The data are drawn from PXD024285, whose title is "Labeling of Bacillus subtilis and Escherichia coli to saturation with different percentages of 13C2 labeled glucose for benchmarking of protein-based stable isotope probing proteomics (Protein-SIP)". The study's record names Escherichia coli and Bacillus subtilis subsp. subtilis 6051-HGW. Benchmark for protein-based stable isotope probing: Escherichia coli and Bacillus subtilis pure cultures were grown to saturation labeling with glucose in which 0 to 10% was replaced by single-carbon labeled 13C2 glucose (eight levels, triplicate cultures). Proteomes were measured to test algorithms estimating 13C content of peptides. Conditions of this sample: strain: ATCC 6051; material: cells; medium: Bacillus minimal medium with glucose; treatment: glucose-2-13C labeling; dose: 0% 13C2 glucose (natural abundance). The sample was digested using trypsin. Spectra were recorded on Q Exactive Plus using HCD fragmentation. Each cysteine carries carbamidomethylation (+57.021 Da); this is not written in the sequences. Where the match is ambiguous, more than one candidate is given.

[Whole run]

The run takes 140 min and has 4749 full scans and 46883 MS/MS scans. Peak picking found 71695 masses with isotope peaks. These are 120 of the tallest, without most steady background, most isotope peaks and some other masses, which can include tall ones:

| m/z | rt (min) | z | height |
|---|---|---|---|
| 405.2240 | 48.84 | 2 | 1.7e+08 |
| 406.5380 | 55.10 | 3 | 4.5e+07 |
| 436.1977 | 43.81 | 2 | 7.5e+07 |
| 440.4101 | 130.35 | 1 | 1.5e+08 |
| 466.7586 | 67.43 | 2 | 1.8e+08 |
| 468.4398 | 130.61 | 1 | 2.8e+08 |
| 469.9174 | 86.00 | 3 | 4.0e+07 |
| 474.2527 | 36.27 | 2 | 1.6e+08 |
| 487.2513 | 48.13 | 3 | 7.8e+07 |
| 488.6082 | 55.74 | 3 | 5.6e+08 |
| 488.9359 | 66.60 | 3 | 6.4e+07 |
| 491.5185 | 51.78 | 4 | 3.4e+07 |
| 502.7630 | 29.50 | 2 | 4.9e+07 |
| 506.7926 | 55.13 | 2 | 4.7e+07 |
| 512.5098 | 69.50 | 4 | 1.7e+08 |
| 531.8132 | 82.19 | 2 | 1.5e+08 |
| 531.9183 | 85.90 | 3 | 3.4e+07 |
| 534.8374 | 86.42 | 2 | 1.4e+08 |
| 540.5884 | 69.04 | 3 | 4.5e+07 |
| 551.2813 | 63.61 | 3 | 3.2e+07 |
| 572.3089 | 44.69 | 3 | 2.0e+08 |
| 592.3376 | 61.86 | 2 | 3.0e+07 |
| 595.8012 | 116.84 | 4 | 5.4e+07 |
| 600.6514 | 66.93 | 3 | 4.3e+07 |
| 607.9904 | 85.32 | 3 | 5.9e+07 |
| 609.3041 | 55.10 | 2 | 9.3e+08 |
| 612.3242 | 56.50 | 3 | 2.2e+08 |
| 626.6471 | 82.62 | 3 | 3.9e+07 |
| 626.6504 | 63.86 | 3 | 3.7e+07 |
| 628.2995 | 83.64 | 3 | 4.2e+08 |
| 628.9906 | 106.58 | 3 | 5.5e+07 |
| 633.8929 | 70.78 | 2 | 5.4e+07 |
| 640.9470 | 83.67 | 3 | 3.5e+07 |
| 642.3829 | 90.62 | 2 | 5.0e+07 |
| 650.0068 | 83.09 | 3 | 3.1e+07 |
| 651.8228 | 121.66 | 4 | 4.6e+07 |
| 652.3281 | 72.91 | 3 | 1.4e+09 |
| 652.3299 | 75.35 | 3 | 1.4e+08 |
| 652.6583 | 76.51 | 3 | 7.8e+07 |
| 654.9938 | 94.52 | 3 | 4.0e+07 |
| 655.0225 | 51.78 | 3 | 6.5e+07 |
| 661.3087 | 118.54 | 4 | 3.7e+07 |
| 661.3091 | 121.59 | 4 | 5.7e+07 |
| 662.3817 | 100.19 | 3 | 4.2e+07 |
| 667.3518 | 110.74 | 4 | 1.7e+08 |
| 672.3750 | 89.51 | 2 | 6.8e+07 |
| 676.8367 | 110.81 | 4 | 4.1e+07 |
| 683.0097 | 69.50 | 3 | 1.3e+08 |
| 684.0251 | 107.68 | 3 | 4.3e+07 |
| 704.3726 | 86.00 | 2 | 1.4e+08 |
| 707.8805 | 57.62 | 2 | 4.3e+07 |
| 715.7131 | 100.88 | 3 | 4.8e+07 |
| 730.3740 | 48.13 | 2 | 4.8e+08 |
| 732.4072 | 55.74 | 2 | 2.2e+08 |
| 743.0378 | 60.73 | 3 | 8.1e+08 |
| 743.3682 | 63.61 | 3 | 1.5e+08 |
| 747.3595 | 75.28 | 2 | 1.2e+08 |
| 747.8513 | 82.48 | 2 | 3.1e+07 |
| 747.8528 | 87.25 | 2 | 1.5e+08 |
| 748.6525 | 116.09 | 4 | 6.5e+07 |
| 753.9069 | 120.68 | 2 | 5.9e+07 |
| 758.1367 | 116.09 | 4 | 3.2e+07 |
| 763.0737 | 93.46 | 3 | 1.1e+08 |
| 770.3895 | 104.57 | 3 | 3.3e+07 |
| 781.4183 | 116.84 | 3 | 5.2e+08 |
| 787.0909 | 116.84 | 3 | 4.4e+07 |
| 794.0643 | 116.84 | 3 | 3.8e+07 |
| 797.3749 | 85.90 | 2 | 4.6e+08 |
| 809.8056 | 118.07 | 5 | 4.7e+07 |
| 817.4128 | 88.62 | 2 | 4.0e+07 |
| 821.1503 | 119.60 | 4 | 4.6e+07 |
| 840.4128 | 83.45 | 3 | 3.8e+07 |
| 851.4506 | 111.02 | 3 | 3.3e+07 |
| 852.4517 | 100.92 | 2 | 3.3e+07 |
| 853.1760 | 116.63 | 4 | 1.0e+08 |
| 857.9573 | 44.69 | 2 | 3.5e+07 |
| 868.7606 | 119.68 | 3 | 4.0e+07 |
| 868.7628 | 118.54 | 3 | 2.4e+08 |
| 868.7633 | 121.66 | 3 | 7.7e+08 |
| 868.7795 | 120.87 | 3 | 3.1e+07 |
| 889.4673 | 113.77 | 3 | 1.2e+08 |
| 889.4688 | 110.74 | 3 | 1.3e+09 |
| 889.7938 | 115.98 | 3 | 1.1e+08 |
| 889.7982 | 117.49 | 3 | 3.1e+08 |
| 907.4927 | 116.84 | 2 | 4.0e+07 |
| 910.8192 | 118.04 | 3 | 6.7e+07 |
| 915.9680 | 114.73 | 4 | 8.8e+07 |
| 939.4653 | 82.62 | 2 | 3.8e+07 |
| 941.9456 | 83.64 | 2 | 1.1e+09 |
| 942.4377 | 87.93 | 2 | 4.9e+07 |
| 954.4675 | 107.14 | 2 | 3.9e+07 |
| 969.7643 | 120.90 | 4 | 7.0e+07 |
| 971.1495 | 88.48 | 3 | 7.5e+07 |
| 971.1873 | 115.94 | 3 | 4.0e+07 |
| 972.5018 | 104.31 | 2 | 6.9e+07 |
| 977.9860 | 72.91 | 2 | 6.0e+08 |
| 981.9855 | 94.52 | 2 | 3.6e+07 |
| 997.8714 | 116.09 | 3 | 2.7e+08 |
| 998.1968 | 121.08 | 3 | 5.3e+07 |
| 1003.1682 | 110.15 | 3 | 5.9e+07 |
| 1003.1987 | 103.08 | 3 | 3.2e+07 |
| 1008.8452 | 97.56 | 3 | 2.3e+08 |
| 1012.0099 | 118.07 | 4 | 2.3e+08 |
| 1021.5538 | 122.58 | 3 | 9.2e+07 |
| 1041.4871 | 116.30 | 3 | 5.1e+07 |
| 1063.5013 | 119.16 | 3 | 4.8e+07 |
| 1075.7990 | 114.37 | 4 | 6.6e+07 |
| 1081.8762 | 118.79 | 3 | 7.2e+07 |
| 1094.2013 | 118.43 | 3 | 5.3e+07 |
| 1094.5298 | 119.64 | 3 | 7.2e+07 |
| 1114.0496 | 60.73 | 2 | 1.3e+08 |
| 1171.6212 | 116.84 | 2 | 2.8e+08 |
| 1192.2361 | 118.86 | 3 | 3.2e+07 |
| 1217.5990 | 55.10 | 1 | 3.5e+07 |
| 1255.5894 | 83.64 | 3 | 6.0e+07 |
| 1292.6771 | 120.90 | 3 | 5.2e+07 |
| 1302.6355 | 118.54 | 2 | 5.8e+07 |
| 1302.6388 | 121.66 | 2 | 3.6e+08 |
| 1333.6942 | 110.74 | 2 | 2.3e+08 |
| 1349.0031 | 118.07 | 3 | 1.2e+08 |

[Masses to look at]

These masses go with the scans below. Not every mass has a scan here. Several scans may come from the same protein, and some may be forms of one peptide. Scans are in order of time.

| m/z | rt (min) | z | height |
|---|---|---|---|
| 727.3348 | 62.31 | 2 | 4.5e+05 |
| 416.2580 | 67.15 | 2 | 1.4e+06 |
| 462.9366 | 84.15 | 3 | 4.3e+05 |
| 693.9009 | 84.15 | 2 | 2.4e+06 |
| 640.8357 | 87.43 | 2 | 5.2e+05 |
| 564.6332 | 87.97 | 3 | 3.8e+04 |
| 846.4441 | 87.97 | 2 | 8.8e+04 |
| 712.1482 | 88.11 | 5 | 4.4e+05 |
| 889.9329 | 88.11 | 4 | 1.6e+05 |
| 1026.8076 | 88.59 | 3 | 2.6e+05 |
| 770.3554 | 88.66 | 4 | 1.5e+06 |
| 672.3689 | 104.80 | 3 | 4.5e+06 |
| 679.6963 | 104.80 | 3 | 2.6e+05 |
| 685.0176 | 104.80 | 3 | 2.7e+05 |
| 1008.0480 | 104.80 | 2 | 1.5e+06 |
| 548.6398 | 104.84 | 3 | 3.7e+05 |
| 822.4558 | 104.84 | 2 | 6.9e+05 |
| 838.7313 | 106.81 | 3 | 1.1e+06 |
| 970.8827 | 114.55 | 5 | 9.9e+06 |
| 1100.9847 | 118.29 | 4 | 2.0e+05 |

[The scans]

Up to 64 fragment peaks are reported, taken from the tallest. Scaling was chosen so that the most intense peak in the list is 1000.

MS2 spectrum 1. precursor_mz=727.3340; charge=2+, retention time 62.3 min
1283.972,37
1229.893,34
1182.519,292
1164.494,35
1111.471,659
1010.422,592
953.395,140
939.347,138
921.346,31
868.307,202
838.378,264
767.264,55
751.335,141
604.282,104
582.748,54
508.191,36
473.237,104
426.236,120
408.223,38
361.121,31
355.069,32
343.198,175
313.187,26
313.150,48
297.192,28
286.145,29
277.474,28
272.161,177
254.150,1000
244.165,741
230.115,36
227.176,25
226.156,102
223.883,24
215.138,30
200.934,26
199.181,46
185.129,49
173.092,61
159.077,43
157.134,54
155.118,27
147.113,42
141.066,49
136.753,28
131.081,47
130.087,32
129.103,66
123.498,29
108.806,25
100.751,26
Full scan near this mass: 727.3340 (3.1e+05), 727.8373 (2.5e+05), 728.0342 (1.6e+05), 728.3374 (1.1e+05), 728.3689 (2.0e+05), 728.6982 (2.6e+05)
Candidates:
#1 GTIATGDSFMNDPK (prob. 0.99)
Protein: 5'-methylthioadenosine/S-adenosylhomocysteine nucleosidase (mtnN, O32028)
Fragment matches: 129.103 [y1-H2O]; 130.087 [y1-NH3]; 131.081 [a2]; 141.066 [b2-H2O]; 147.113 [y1]; 157.134 [internal-IA-CO]; 159.077 [b2]; 173.092 [internal-AT]; 185.129 [internal-IA]; 215.138 [internal-TI]; 226.156 [y2-H2O]; 230.115 [internal-ATG]; 244.165 [y2]; 254.150 [b3-H2O]; 272.161 [b3]; 343.198 [b4]; 426.236 [b5-H2O]; 473.237 [y4]; 582.748 [y11-H2O^2]; 604.282 [y5]; 751.335 [y6]; 838.378 [y7]; 953.395 [y8]; 1010.422 [y9]; 1111.471 [y10]; 1164.494 [y11-H2O]; 1182.519 [y11]

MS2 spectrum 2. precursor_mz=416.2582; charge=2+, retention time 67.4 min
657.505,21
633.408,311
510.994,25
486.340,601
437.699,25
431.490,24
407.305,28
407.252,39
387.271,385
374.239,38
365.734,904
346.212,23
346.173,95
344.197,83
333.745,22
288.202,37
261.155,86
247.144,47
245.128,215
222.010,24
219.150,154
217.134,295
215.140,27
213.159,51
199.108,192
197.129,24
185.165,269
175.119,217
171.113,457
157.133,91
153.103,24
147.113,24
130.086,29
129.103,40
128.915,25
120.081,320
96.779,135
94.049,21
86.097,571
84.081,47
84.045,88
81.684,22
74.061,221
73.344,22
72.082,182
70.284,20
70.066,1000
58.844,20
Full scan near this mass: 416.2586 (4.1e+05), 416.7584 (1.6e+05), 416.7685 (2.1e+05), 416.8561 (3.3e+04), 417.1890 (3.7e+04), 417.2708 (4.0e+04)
Candidates:
#1 TPFVVIR (prob. 0.99)
Protein: 5'-methylthioadenosine/S-adenosylhomocysteine nucleosidase (mtnN, O32028)
Fragment matches: 70.066 [immonium P]; 72.082 [immonium V]; 74.061 [a1]; 86.097 [immonium L/I]; 120.081 [immonium F]; 171.113 [a2]; 175.119 [y1]; 185.165 [internal-VI-CO]; 199.108 [b2]; 213.159 [internal-VI]; 217.134 [internal-PF-CO]; 219.150 [internal-FV-CO]; 245.128 [internal-PF]; 247.144 [internal-FV]; 288.202 [y2]; 344.197 [internal-PFV]; 346.173 [b3]; 346.212 [internal-FVV]; 365.734 [y6^2]; 387.271 [y3]; 407.252 [p-H2O^2]; 486.340 [y4]; 633.408 [y5]

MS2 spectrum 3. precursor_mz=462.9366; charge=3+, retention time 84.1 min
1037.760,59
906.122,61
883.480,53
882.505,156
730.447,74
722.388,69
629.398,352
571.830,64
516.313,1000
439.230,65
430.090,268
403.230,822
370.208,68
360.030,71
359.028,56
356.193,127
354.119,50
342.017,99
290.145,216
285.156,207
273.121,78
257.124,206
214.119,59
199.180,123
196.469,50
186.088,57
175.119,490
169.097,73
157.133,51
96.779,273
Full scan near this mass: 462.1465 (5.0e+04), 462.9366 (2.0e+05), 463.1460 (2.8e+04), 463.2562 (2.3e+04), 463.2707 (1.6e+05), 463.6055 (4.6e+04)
Candidates:
#1 VNAAISTTLLLDR (prob. 0.99)
Protein: 5'-methylthioadenosine/S-adenosylhomocysteine nucleosidase (mtnN, O32028)
Fragment matches: 175.119 [y1]; 186.088 [internal-NA]; 214.119 [b2]; 257.124 [internal-NAA]; 273.121 [y2-NH3]; 285.156 [b3]; 290.145 [y2]; 356.193 [b4]; 370.208 [internal-NAAI]; 403.230 [y3]; 516.313 [y4]; 629.398 [y5]; 730.447 [y6]

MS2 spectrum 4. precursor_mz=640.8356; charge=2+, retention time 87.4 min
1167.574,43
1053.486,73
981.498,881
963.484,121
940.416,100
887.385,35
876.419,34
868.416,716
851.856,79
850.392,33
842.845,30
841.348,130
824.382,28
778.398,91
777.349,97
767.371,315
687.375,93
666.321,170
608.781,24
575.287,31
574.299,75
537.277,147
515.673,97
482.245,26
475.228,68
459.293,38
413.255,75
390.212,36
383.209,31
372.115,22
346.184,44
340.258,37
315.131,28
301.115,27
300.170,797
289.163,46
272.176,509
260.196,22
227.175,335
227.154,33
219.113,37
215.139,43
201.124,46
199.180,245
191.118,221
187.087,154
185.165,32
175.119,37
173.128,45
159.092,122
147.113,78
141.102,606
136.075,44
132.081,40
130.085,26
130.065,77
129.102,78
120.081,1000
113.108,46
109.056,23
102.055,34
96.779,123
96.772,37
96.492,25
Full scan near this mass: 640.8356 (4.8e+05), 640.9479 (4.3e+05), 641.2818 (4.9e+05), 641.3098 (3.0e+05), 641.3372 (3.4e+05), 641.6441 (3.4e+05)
Candidates:
#1 IWLTTEFTGGR (prob. 0.99)
Protein: Putative sugar phosphate isomerase YwlF (ywlF, P39156)
Fragment matches: 102.055 [immonium E]; 120.081 [immonium F]; 159.092 [immonium W]; 175.119 [y1]; 215.139 [internal-LT]; 272.176 [a2]; 289.163 [y3]; 300.170 [b2]; 390.212 [y4]; 413.255 [b3]; 482.245 [y9-H2O^2]; 537.277 [y5]; 575.287 [y10-H2O^2]; 666.321 [y6]; 767.371 [y7]; 868.416 [y8]; 963.484 [y9-H2O]; 981.498 [y9]; 1167.574 [y10]

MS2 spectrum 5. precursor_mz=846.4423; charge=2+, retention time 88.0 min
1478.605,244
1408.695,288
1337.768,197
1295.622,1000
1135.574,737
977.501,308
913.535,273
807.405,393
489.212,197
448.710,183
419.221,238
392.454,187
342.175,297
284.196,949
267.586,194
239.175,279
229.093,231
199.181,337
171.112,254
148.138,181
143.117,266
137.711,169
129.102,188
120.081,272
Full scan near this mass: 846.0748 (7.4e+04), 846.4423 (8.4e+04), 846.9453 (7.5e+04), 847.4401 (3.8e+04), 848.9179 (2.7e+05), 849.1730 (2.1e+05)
Candidates:
#1 GILICGTGIGMSISANK (prob. 0.90)
Protein: Putative sugar phosphate isomerase YwlF (ywlF, P39156)
Fragment matches: 129.102 [y1-H2O]; 143.117 [a2]; 171.112 [b2]; 284.196 [b3]; 419.221 [y4]; 807.405 [y8]; 977.501 [y10]; 1135.574 [y12]; 1295.622 [y13]; 1408.695 [y14]

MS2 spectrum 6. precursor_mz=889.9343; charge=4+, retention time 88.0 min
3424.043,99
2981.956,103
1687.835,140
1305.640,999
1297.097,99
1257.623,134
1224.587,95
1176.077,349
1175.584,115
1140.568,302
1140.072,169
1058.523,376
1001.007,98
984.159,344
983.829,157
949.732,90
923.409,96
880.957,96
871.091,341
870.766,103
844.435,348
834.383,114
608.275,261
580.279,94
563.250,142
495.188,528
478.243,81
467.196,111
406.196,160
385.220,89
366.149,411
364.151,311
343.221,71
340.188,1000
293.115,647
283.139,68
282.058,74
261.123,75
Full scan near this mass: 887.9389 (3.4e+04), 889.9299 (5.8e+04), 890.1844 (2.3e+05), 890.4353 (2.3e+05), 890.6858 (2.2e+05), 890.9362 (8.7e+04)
Candidates:
#1 MAYELPELPYAYDALEPHIDKETMTIHHTK (prob. 0.90)
Protein: Superoxide dismutase [Mn] (sodA, P54375)
Fragment matches: 261.123 [internal-PY]; 293.115 [internal-YE]; 340.188 [internal-ELP]; 364.151 [internal-AYE]; 366.149 [b3]; 385.220 [y3]; 406.196 [internal-YEL]; 467.196 [a4]; 495.188 [b4]; 580.279 [a5]; 608.275 [b5]; 834.383 [b7]; 844.435 [y14^2]; 870.766 [y22^3]; 983.829 [y25^3]; 984.159 [y25^3 iso1]; 1001.007 [y17^2]; 1058.523 [y18^2]; 1140.072 [y19^2]; 1140.568 [y19^2 iso1]; 1175.584 [y20^2]; 1305.640 [y22^2]; 1687.835 [y14]

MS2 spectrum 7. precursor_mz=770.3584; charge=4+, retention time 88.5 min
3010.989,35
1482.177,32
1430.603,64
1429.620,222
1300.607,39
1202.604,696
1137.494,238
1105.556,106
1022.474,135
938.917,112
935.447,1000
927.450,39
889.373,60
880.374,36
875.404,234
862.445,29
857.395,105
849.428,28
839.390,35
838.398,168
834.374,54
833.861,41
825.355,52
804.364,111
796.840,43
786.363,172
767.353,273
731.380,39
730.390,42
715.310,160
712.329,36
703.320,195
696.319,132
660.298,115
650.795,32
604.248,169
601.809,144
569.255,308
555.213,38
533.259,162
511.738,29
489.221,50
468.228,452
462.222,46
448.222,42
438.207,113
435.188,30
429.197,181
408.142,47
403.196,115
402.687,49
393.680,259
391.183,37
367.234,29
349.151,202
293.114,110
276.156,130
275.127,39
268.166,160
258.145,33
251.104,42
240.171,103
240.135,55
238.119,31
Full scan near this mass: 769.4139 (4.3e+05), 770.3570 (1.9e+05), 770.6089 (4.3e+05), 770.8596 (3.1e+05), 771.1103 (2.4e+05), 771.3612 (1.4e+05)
Candidates:
#1 HHDVDVTAFDYEYGQVPGLPAAYAADEK (prob. 0.99)
Protein: 5'-methylthioadenosine/S-adenosylhomocysteine nucleosidase (mtnN, O32028)
Fragment matches: 240.135 [internal-PAA]; 258.145 [y2-H2O]; 268.166 [internal-PGL]; 275.127 [b2]; 276.156 [y2]; 293.114 [internal-YE]; 349.151 [internal-YGQ]; 367.234 [internal-VPGL]; 391.183 [y3]; 393.680 [b7-H2O^2]; 402.687 [b7^2]; 403.196 [internal-PAAY]; 408.142 [internal-DYE]; 429.197 [b8-H2O^2]; 435.188 [internal-TAFD]; 438.207 [b8^2]; 448.222 [internal-YGQV]; 462.222 [y4]; 468.228 [y9^2]; 489.221 [b4]; 511.738 [b9^2]; 533.259 [y5]; 555.213 [internal-FDYE]; 569.255 [b10^2]; 601.809 [y12^2]; 604.248 [b5]; 650.795 [b11^2]; 696.319 [y6]; 703.320 [b6]; 715.310 [b12^2]; 767.353 [y7]; 786.363 [b7-H2O]; 796.840 [b13^2]; 804.364 [b7]; 825.355 [b14^2]; 838.398 [y8]; 857.395 [b8-H2O]; 875.404 [b8]; 880.374 [b15-H2O^2]; 889.373 [b15^2]; 935.447 [y9]; 938.917 [b16^2]; 1022.474 [b9]; 1105.556 [y11]; 1137.494 [b10]; 1202.604 [y12]; 1300.607 [b24-NH3^2]; 1429.620 [b12]

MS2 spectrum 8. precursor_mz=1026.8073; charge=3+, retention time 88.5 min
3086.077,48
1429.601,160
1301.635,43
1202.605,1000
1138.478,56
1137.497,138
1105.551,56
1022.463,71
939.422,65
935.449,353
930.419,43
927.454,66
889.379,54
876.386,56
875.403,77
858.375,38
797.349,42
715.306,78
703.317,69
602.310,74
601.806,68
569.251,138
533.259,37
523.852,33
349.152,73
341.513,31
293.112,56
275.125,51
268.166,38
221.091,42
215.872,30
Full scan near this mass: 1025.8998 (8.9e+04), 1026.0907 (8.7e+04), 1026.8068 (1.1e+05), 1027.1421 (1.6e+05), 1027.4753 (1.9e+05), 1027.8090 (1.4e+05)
The same neutral mass as scan 7, in a different charge state and at about the same time. Shared peaks include that scan's b12, b12^2, b15^2, y5, y9, y11, y12 and y12^2.
Candidates:
#1 HHDVDVTAFDYEYGQVPGLPAAYAADEK (prob. 0.90)
Protein: 5'-methylthioadenosine/S-adenosylhomocysteine nucleosidase (mtnN, O32028)
Fragment matches: 221.091 [internal-YG]; 268.166 [internal-PGL]; 275.125 [b2]; 293.112 [internal-YE]; 349.152 [internal-YGQ]; 533.259 [y5]; 569.251 [b10^2]; 601.806 [y12^2]; 602.310 [y12^2 iso1]; 703.317 [b6]; 715.306 [b12^2]; 875.403 [b8]; 889.379 [b15^2]; 935.449 [y9]; 1022.463 [b9]; 1105.551 [y11]; 1137.497 [b10]; 1202.605 [y12]; 1429.601 [b12]

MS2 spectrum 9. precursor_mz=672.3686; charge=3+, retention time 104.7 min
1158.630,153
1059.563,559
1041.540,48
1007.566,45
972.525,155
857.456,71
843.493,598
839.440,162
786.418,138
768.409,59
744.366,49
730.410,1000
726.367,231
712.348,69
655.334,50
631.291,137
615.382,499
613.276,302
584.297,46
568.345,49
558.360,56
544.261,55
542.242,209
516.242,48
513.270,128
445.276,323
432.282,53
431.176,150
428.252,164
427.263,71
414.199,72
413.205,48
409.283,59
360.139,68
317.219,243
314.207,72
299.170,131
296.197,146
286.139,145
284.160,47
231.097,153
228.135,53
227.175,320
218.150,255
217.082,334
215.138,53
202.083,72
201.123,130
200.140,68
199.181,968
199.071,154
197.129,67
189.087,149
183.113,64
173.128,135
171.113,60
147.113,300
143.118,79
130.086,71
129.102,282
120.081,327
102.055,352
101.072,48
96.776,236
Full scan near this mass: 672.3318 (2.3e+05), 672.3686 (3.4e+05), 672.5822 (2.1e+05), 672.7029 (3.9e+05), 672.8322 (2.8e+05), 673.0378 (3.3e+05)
Candidates:
#1 LISITEEAVSELDGIQVAK (prob. 0.99)
Protein: 5'-methylthioadenosine/S-adenosylhomocysteine nucleosidase (mtnN, O32028)
Fragment matches: 101.072 [immonium Q]; 102.055 [immonium E]; 129.102 [y1-H2O]; 130.086 [y1-NH3]; 143.118 [internal-AV-CO]; 147.113 [y1]; 171.113 [internal-AV]; 189.087 [internal-SE-CO]; 197.129 [internal-IT-H2O]; 199.071 [internal-SE-H2O]; 199.181 [a2]; 200.140 [y2-H2O]; 201.123 [y2-NH3]; 215.138 [internal-IT]; 217.082 [internal-SE]; 218.150 [y2]; 227.175 [b2]; 228.135 [internal-QV]; 231.097 [internal-TE]; 286.139 [internal-LDG]; 296.197 [b3-H2O]; 299.170 [internal-GIQ]; 314.207 [b3]; 317.219 [y3]; 360.139 [internal-TEE]; 409.283 [b4-H2O]; 414.199 [internal-DGIQ]; 427.263 [y4-H2O]; 428.252 [y4-NH3]; 431.176 [internal-TEEA]; 445.276 [y4]; 558.360 [y5]; 615.382 [y6]; 730.410 [y7]; 768.409 [b7-H2O]; 786.418 [b7]; 839.440 [b8-H2O]; 843.493 [y8]; 857.456 [b8]; 972.525 [y9]; 1059.563 [y10]; 1158.630 [y11]

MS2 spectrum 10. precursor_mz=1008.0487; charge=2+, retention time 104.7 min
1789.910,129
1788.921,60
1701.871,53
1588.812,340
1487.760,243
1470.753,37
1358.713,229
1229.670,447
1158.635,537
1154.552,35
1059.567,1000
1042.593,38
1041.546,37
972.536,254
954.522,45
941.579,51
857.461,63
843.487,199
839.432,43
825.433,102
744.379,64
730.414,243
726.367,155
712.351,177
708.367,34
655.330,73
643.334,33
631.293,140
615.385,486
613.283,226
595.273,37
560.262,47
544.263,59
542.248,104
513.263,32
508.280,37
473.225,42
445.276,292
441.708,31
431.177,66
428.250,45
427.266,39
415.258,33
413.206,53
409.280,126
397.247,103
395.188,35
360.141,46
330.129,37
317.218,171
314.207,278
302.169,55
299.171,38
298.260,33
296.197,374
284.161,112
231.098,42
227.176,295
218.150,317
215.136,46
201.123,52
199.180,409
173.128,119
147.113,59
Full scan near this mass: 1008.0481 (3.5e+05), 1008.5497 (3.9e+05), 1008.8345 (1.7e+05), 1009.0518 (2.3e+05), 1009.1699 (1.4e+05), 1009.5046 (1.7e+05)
The same neutral mass as scan 9, in a different charge state and at about the same time. Shared peaks include scan 9's y3, y4, y6, y7, y8, y9, y10 and y11.
Candidates:
#1 LISITEEAVSELDGIQVAK (prob. 0.99)
Protein: 5'-methylthioadenosine/S-adenosylhomocysteine nucleosidase (mtnN, O32028)
Fragment matches: 147.113 [y1]; 199.180 [a2]; 201.123 [y2-NH3]; 218.150 [y2]; 227.176 [b2]; 231.098 [internal-TE]; 284.161 [internal-SIT-H2O]; 296.197 [b3-H2O]; 299.171 [internal-GIQ]; 302.169 [internal-SIT]; 314.207 [b3]; 317.218 [y3]; 330.129 [internal-EEA]; 360.141 [internal-TEE]; 409.280 [b4-H2O]; 415.258 [internal-ISIT]; 427.266 [y4-H2O]; 428.250 [y4-NH3]; 431.177 [internal-TEEA]; 445.276 [y4]; 473.225 [internal-ITEE]; 615.385 [y6]; 730.414 [y7]; 744.379 [y14^2]; 843.487 [y8]; 857.461 [b8]; 954.522 [y9-H2O]; 972.536 [y9]; 1059.567 [y10]; 1158.635 [y11]; 1229.670 [y12]; 1358.713 [y13]; 1487.760 [y14]; 1588.812 [y15]; 1788.921 [y17]

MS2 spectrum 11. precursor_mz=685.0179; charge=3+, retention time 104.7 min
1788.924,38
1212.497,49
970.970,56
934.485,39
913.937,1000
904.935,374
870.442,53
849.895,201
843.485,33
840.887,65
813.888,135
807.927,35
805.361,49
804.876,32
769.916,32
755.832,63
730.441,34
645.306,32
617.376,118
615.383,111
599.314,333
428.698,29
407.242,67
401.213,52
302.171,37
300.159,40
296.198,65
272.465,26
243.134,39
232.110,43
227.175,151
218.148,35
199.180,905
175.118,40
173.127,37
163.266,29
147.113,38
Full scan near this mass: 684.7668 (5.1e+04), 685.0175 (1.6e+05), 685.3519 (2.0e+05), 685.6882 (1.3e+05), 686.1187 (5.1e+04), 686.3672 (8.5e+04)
Candidates:
#1 LISITEEAVSELDGIQVAK, carrying a potassium ion in place of a proton (+37.956 Da) at an undetermined site (prob. 0.40)
Protein: 5'-methylthioadenosine/S-adenosylhomocysteine nucleosidase (mtnN, O32028), if the peptide is right
Fragment matches: 147.113 [y1]; 199.180 [a2]; 218.148 [y2]; 227.175 [b2]; 243.134 [internal-EL]; 296.198 [b3-H2O]; 302.171 [internal-SIT]; 615.383 [y6]; 804.876 [y15-H2O^2]; 805.361 [y15-NH3^2]; 813.888 [y15^2]; 843.485 [y8]; 870.442 [y16^2]; 904.935 [y17-H2O^2]; 913.937 [y17^2]

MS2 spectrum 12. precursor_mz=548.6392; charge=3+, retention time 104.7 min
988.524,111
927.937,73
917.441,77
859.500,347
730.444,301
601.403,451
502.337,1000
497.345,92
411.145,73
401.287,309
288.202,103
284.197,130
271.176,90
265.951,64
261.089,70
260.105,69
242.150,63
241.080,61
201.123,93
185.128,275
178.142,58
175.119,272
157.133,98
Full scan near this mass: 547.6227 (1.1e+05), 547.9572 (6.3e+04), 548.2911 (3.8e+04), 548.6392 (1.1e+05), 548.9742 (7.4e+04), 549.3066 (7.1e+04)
Candidates:
#1 LAVIGAMEEEVTILR (prob. 0.95)
Protein: 5'-methylthioadenosine/S-adenosylhomocysteine nucleosidase (mtnN, O32028)
Fragment matches: 157.133 [a2]; 175.119 [y1]; 185.128 [b2]; 201.123 [internal-VT]; 242.150 [internal-IGA]; 260.105 [internal-GAM]; 261.089 [internal-ME]; 271.176 [y2-NH3]; 284.197 [b3]; 288.202 [y2]; 401.287 [y3]; 502.337 [y4]; 601.403 [y5]; 730.444 [y6]; 859.500 [y7]; 988.524 [y8]

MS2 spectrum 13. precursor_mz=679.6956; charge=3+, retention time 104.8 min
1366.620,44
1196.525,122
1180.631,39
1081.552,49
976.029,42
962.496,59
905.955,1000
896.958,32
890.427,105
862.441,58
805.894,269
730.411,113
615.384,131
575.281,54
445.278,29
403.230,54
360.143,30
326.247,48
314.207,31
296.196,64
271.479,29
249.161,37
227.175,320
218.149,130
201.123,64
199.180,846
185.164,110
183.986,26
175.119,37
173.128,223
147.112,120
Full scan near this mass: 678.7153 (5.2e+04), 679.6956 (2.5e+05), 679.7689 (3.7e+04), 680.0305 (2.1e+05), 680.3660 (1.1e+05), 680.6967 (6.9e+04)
Relative to scan 9, the neutral mass is about 21.98 Da heavier. Recurring here: that scan's b2, b3, y1, y2, y4, y6 and y7. Moved by the same mass: scan 9's y10 to 1081.552, y11 to 1180.631.
Candidates:
#1 LISITEEAVSELDGIQVAK plus a sodium ion in place of a proton (+21.982 Da), site not determined (prob. 0.90)
Protein: 5'-methylthioadenosine/S-adenosylhomocysteine nucleosidase (mtnN, O32028)
Fragment matches: 147.112 [y1]; 199.180 [a2]; 201.123 [y2-NH3]; 218.149 [y2]; 227.175 [b2]; 296.196 [b3-H2O]; 314.207 [b3]; 445.278 [y4]; 615.384 [y6]; 730.411 [y7]; 805.894 [y15^2]; 862.441 [y16^2]; 896.958 [y17-H2O^2]; 905.955 [y17^2]; 962.496 [y18^2]; 1081.552 [y10]; 1180.631 [y11]

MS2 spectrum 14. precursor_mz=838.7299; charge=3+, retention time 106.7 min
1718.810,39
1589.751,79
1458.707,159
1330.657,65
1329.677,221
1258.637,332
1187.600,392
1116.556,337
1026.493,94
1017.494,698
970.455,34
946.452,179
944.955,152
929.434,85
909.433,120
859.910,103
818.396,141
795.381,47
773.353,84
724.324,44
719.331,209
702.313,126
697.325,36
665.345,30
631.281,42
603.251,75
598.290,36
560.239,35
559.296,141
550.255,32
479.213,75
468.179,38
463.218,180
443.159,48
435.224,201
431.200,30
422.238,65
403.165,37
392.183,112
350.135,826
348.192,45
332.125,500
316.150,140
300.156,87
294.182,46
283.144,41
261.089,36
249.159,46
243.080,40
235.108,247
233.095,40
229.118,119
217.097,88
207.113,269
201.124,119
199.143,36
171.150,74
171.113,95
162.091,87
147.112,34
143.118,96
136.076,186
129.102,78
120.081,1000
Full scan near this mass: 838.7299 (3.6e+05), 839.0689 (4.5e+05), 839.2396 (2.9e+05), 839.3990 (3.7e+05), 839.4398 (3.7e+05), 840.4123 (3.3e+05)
Candidates:
#1 FSDLYAVEMEAAAVAQVCHQFK (prob. 0.99)
Protein: 5'-methylthioadenosine/S-adenosylhomocysteine nucleosidase (mtnN, O32028)
Fragment matches: 120.081 [immonium F]; 129.102 [y1-H2O]; 136.076 [immonium Y]; 143.118 [internal-AV-CO]; 147.112 [y1]; 171.113 [internal-AV]; 201.124 [internal-DL-CO]; 207.113 [a2]; 217.097 [b2-H2O]; 229.118 [internal-DL]; 233.095 [internal-EM-CO]; 235.108 [b2]; 243.080 [internal-EM-H2O]; 261.089 [internal-EM]; 294.182 [y2]; 300.156 [internal-AVE]; 316.150 [internal-SDL]; 332.125 [b3-H2O]; 348.192 [internal-LYA]; 350.135 [b3]; 392.183 [internal-DLY]; 403.165 [internal-MEAA]; 422.238 [y3]; 435.224 [a4]; 463.218 [b4]; 479.213 [internal-SDLY]; 559.296 [y4]; 665.345 [y12^2]; 697.325 [b6]; 702.313 [y5-NH3]; 719.331 [y5]; 795.381 [y14^2]; 818.396 [y6]; 859.910 [y15^2]; 909.433 [y16^2]; 929.434 [y7-NH3]; 944.955 [y17^2]; 946.452 [y7]; 1017.494 [y8]; 1026.493 [y18^2]; 1116.556 [y9]; 1187.600 [y10]; 1258.637 [y11]; 1329.677 [y12]; 1458.707 [y13]; 1589.751 [y14]; 1718.810 [y15]

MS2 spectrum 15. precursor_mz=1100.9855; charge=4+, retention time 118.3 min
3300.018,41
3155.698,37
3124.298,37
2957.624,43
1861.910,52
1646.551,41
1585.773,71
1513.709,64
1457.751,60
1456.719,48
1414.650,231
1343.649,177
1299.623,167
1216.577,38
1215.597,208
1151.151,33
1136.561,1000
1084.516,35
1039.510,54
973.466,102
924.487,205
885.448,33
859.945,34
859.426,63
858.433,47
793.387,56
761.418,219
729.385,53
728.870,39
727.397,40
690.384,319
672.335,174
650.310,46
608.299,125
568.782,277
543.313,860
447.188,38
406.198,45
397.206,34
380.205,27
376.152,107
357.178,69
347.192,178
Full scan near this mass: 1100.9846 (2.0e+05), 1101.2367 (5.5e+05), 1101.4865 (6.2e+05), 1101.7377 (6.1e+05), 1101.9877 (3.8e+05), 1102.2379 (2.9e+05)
Candidates:
#1 NEIKELMDELQIEYIDMGCDCGSGSVDYPDYAFPVAEK (prob. 0.99)
Protein: Putative sugar phosphate isomerase YwlF (ywlF, P39156)
Fragment matches: 347.192 [y3]; 357.178 [b3]; 376.152 [internal-DYP]; 397.206 [internal-PVAE]; 406.198 [internal-IEY]; 447.188 [internal-PDYA]; 543.313 [y5]; 568.782 [y10^2]; 608.299 [b10^2]; 650.310 [y11^2]; 672.335 [b11^2]; 690.384 [y6]; 727.397 [b6]; 728.870 [b12^2]; 761.418 [y7]; 793.387 [b13^2]; 858.433 [b7]; 924.487 [y8]; 973.466 [b8]; 1039.510 [y9]; 1136.561 [y10]; 1215.597 [b10]; 1299.623 [y11]; 1343.649 [b11]; 1414.650 [y12]; 1456.719 [b12]; 1513.709 [y13]; 1585.773 [b13]; 1861.910 [b15]

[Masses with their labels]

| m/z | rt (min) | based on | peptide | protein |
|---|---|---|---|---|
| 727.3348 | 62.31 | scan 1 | GTIATGDSFMNDPK | mtnN |
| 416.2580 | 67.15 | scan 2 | TPFVVIR | mtnN |
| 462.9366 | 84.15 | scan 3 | VNAAISTTLLLDR | mtnN |
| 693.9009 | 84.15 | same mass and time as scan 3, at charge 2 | VNAAISTTLLLDR | mtnN |
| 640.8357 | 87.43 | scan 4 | IWLTTEFTGGR | ywlF |
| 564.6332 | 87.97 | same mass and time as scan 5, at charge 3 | GILICGTGIGMSISANK | ywlF |
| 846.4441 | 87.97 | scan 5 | GILICGTGIGMSISANK | ywlF |
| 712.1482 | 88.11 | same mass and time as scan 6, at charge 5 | MAYELPELPYAYDALEPHIDKETMTIHHTK | sodA |
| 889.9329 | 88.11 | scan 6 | MAYELPELPYAYDALEPHIDKETMTIHHTK | sodA |
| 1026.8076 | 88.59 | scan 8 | HHDVDVTAFDYEYGQVPGLPAAYAADEK | mtnN |
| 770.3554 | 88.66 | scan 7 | HHDVDVTAFDYEYGQVPGLPAAYAADEK | mtnN |
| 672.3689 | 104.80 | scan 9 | LISITEEAVSELDGIQVAK | mtnN |
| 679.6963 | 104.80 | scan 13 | LISITEEAVSELDGIQVAK and a sodium ion in place of a proton (+21.982 Da), position not fixed by the fragments | mtnN |
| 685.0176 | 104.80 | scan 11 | LISITEEAVSELDGIQVAK + a potassium ion in place of a proton (+37.956 Da) (site open) (only a guess) | mtnN, if the peptide is right |
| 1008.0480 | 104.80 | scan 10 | LISITEEAVSELDGIQVAK | mtnN |
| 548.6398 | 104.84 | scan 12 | LAVIGAMEEEVTILR | mtnN |
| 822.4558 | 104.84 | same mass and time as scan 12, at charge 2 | LAVIGAMEEEVTILR | mtnN |
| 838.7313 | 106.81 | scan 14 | FSDLYAVEMEAAAVAQVCHQFK | mtnN |
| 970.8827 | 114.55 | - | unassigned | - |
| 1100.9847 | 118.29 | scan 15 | NEIKELMDELQIEYIDMGCDCGSGSVDYPDYAFPVAEK | ywlF |

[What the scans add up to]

- Scans 1, 2, 3, 7, 8, 9, 10, 12, 13 and 14: 7 peptides of 5'-methylthioadenosine/S-adenosylhomocysteine nucleosidase (mtnN, O32028). These scans cover residues 3-17, 53-65, 97-157 and 166-194 of its 231 residues. Scan 11 may belong here too.
- Scans 4, 5 and 15: 3 peptides of Putative sugar phosphate isomerase YwlF (ywlF, P39156). These scans cover residues 16-53, 62-78 and 123-133 of its 149 residues.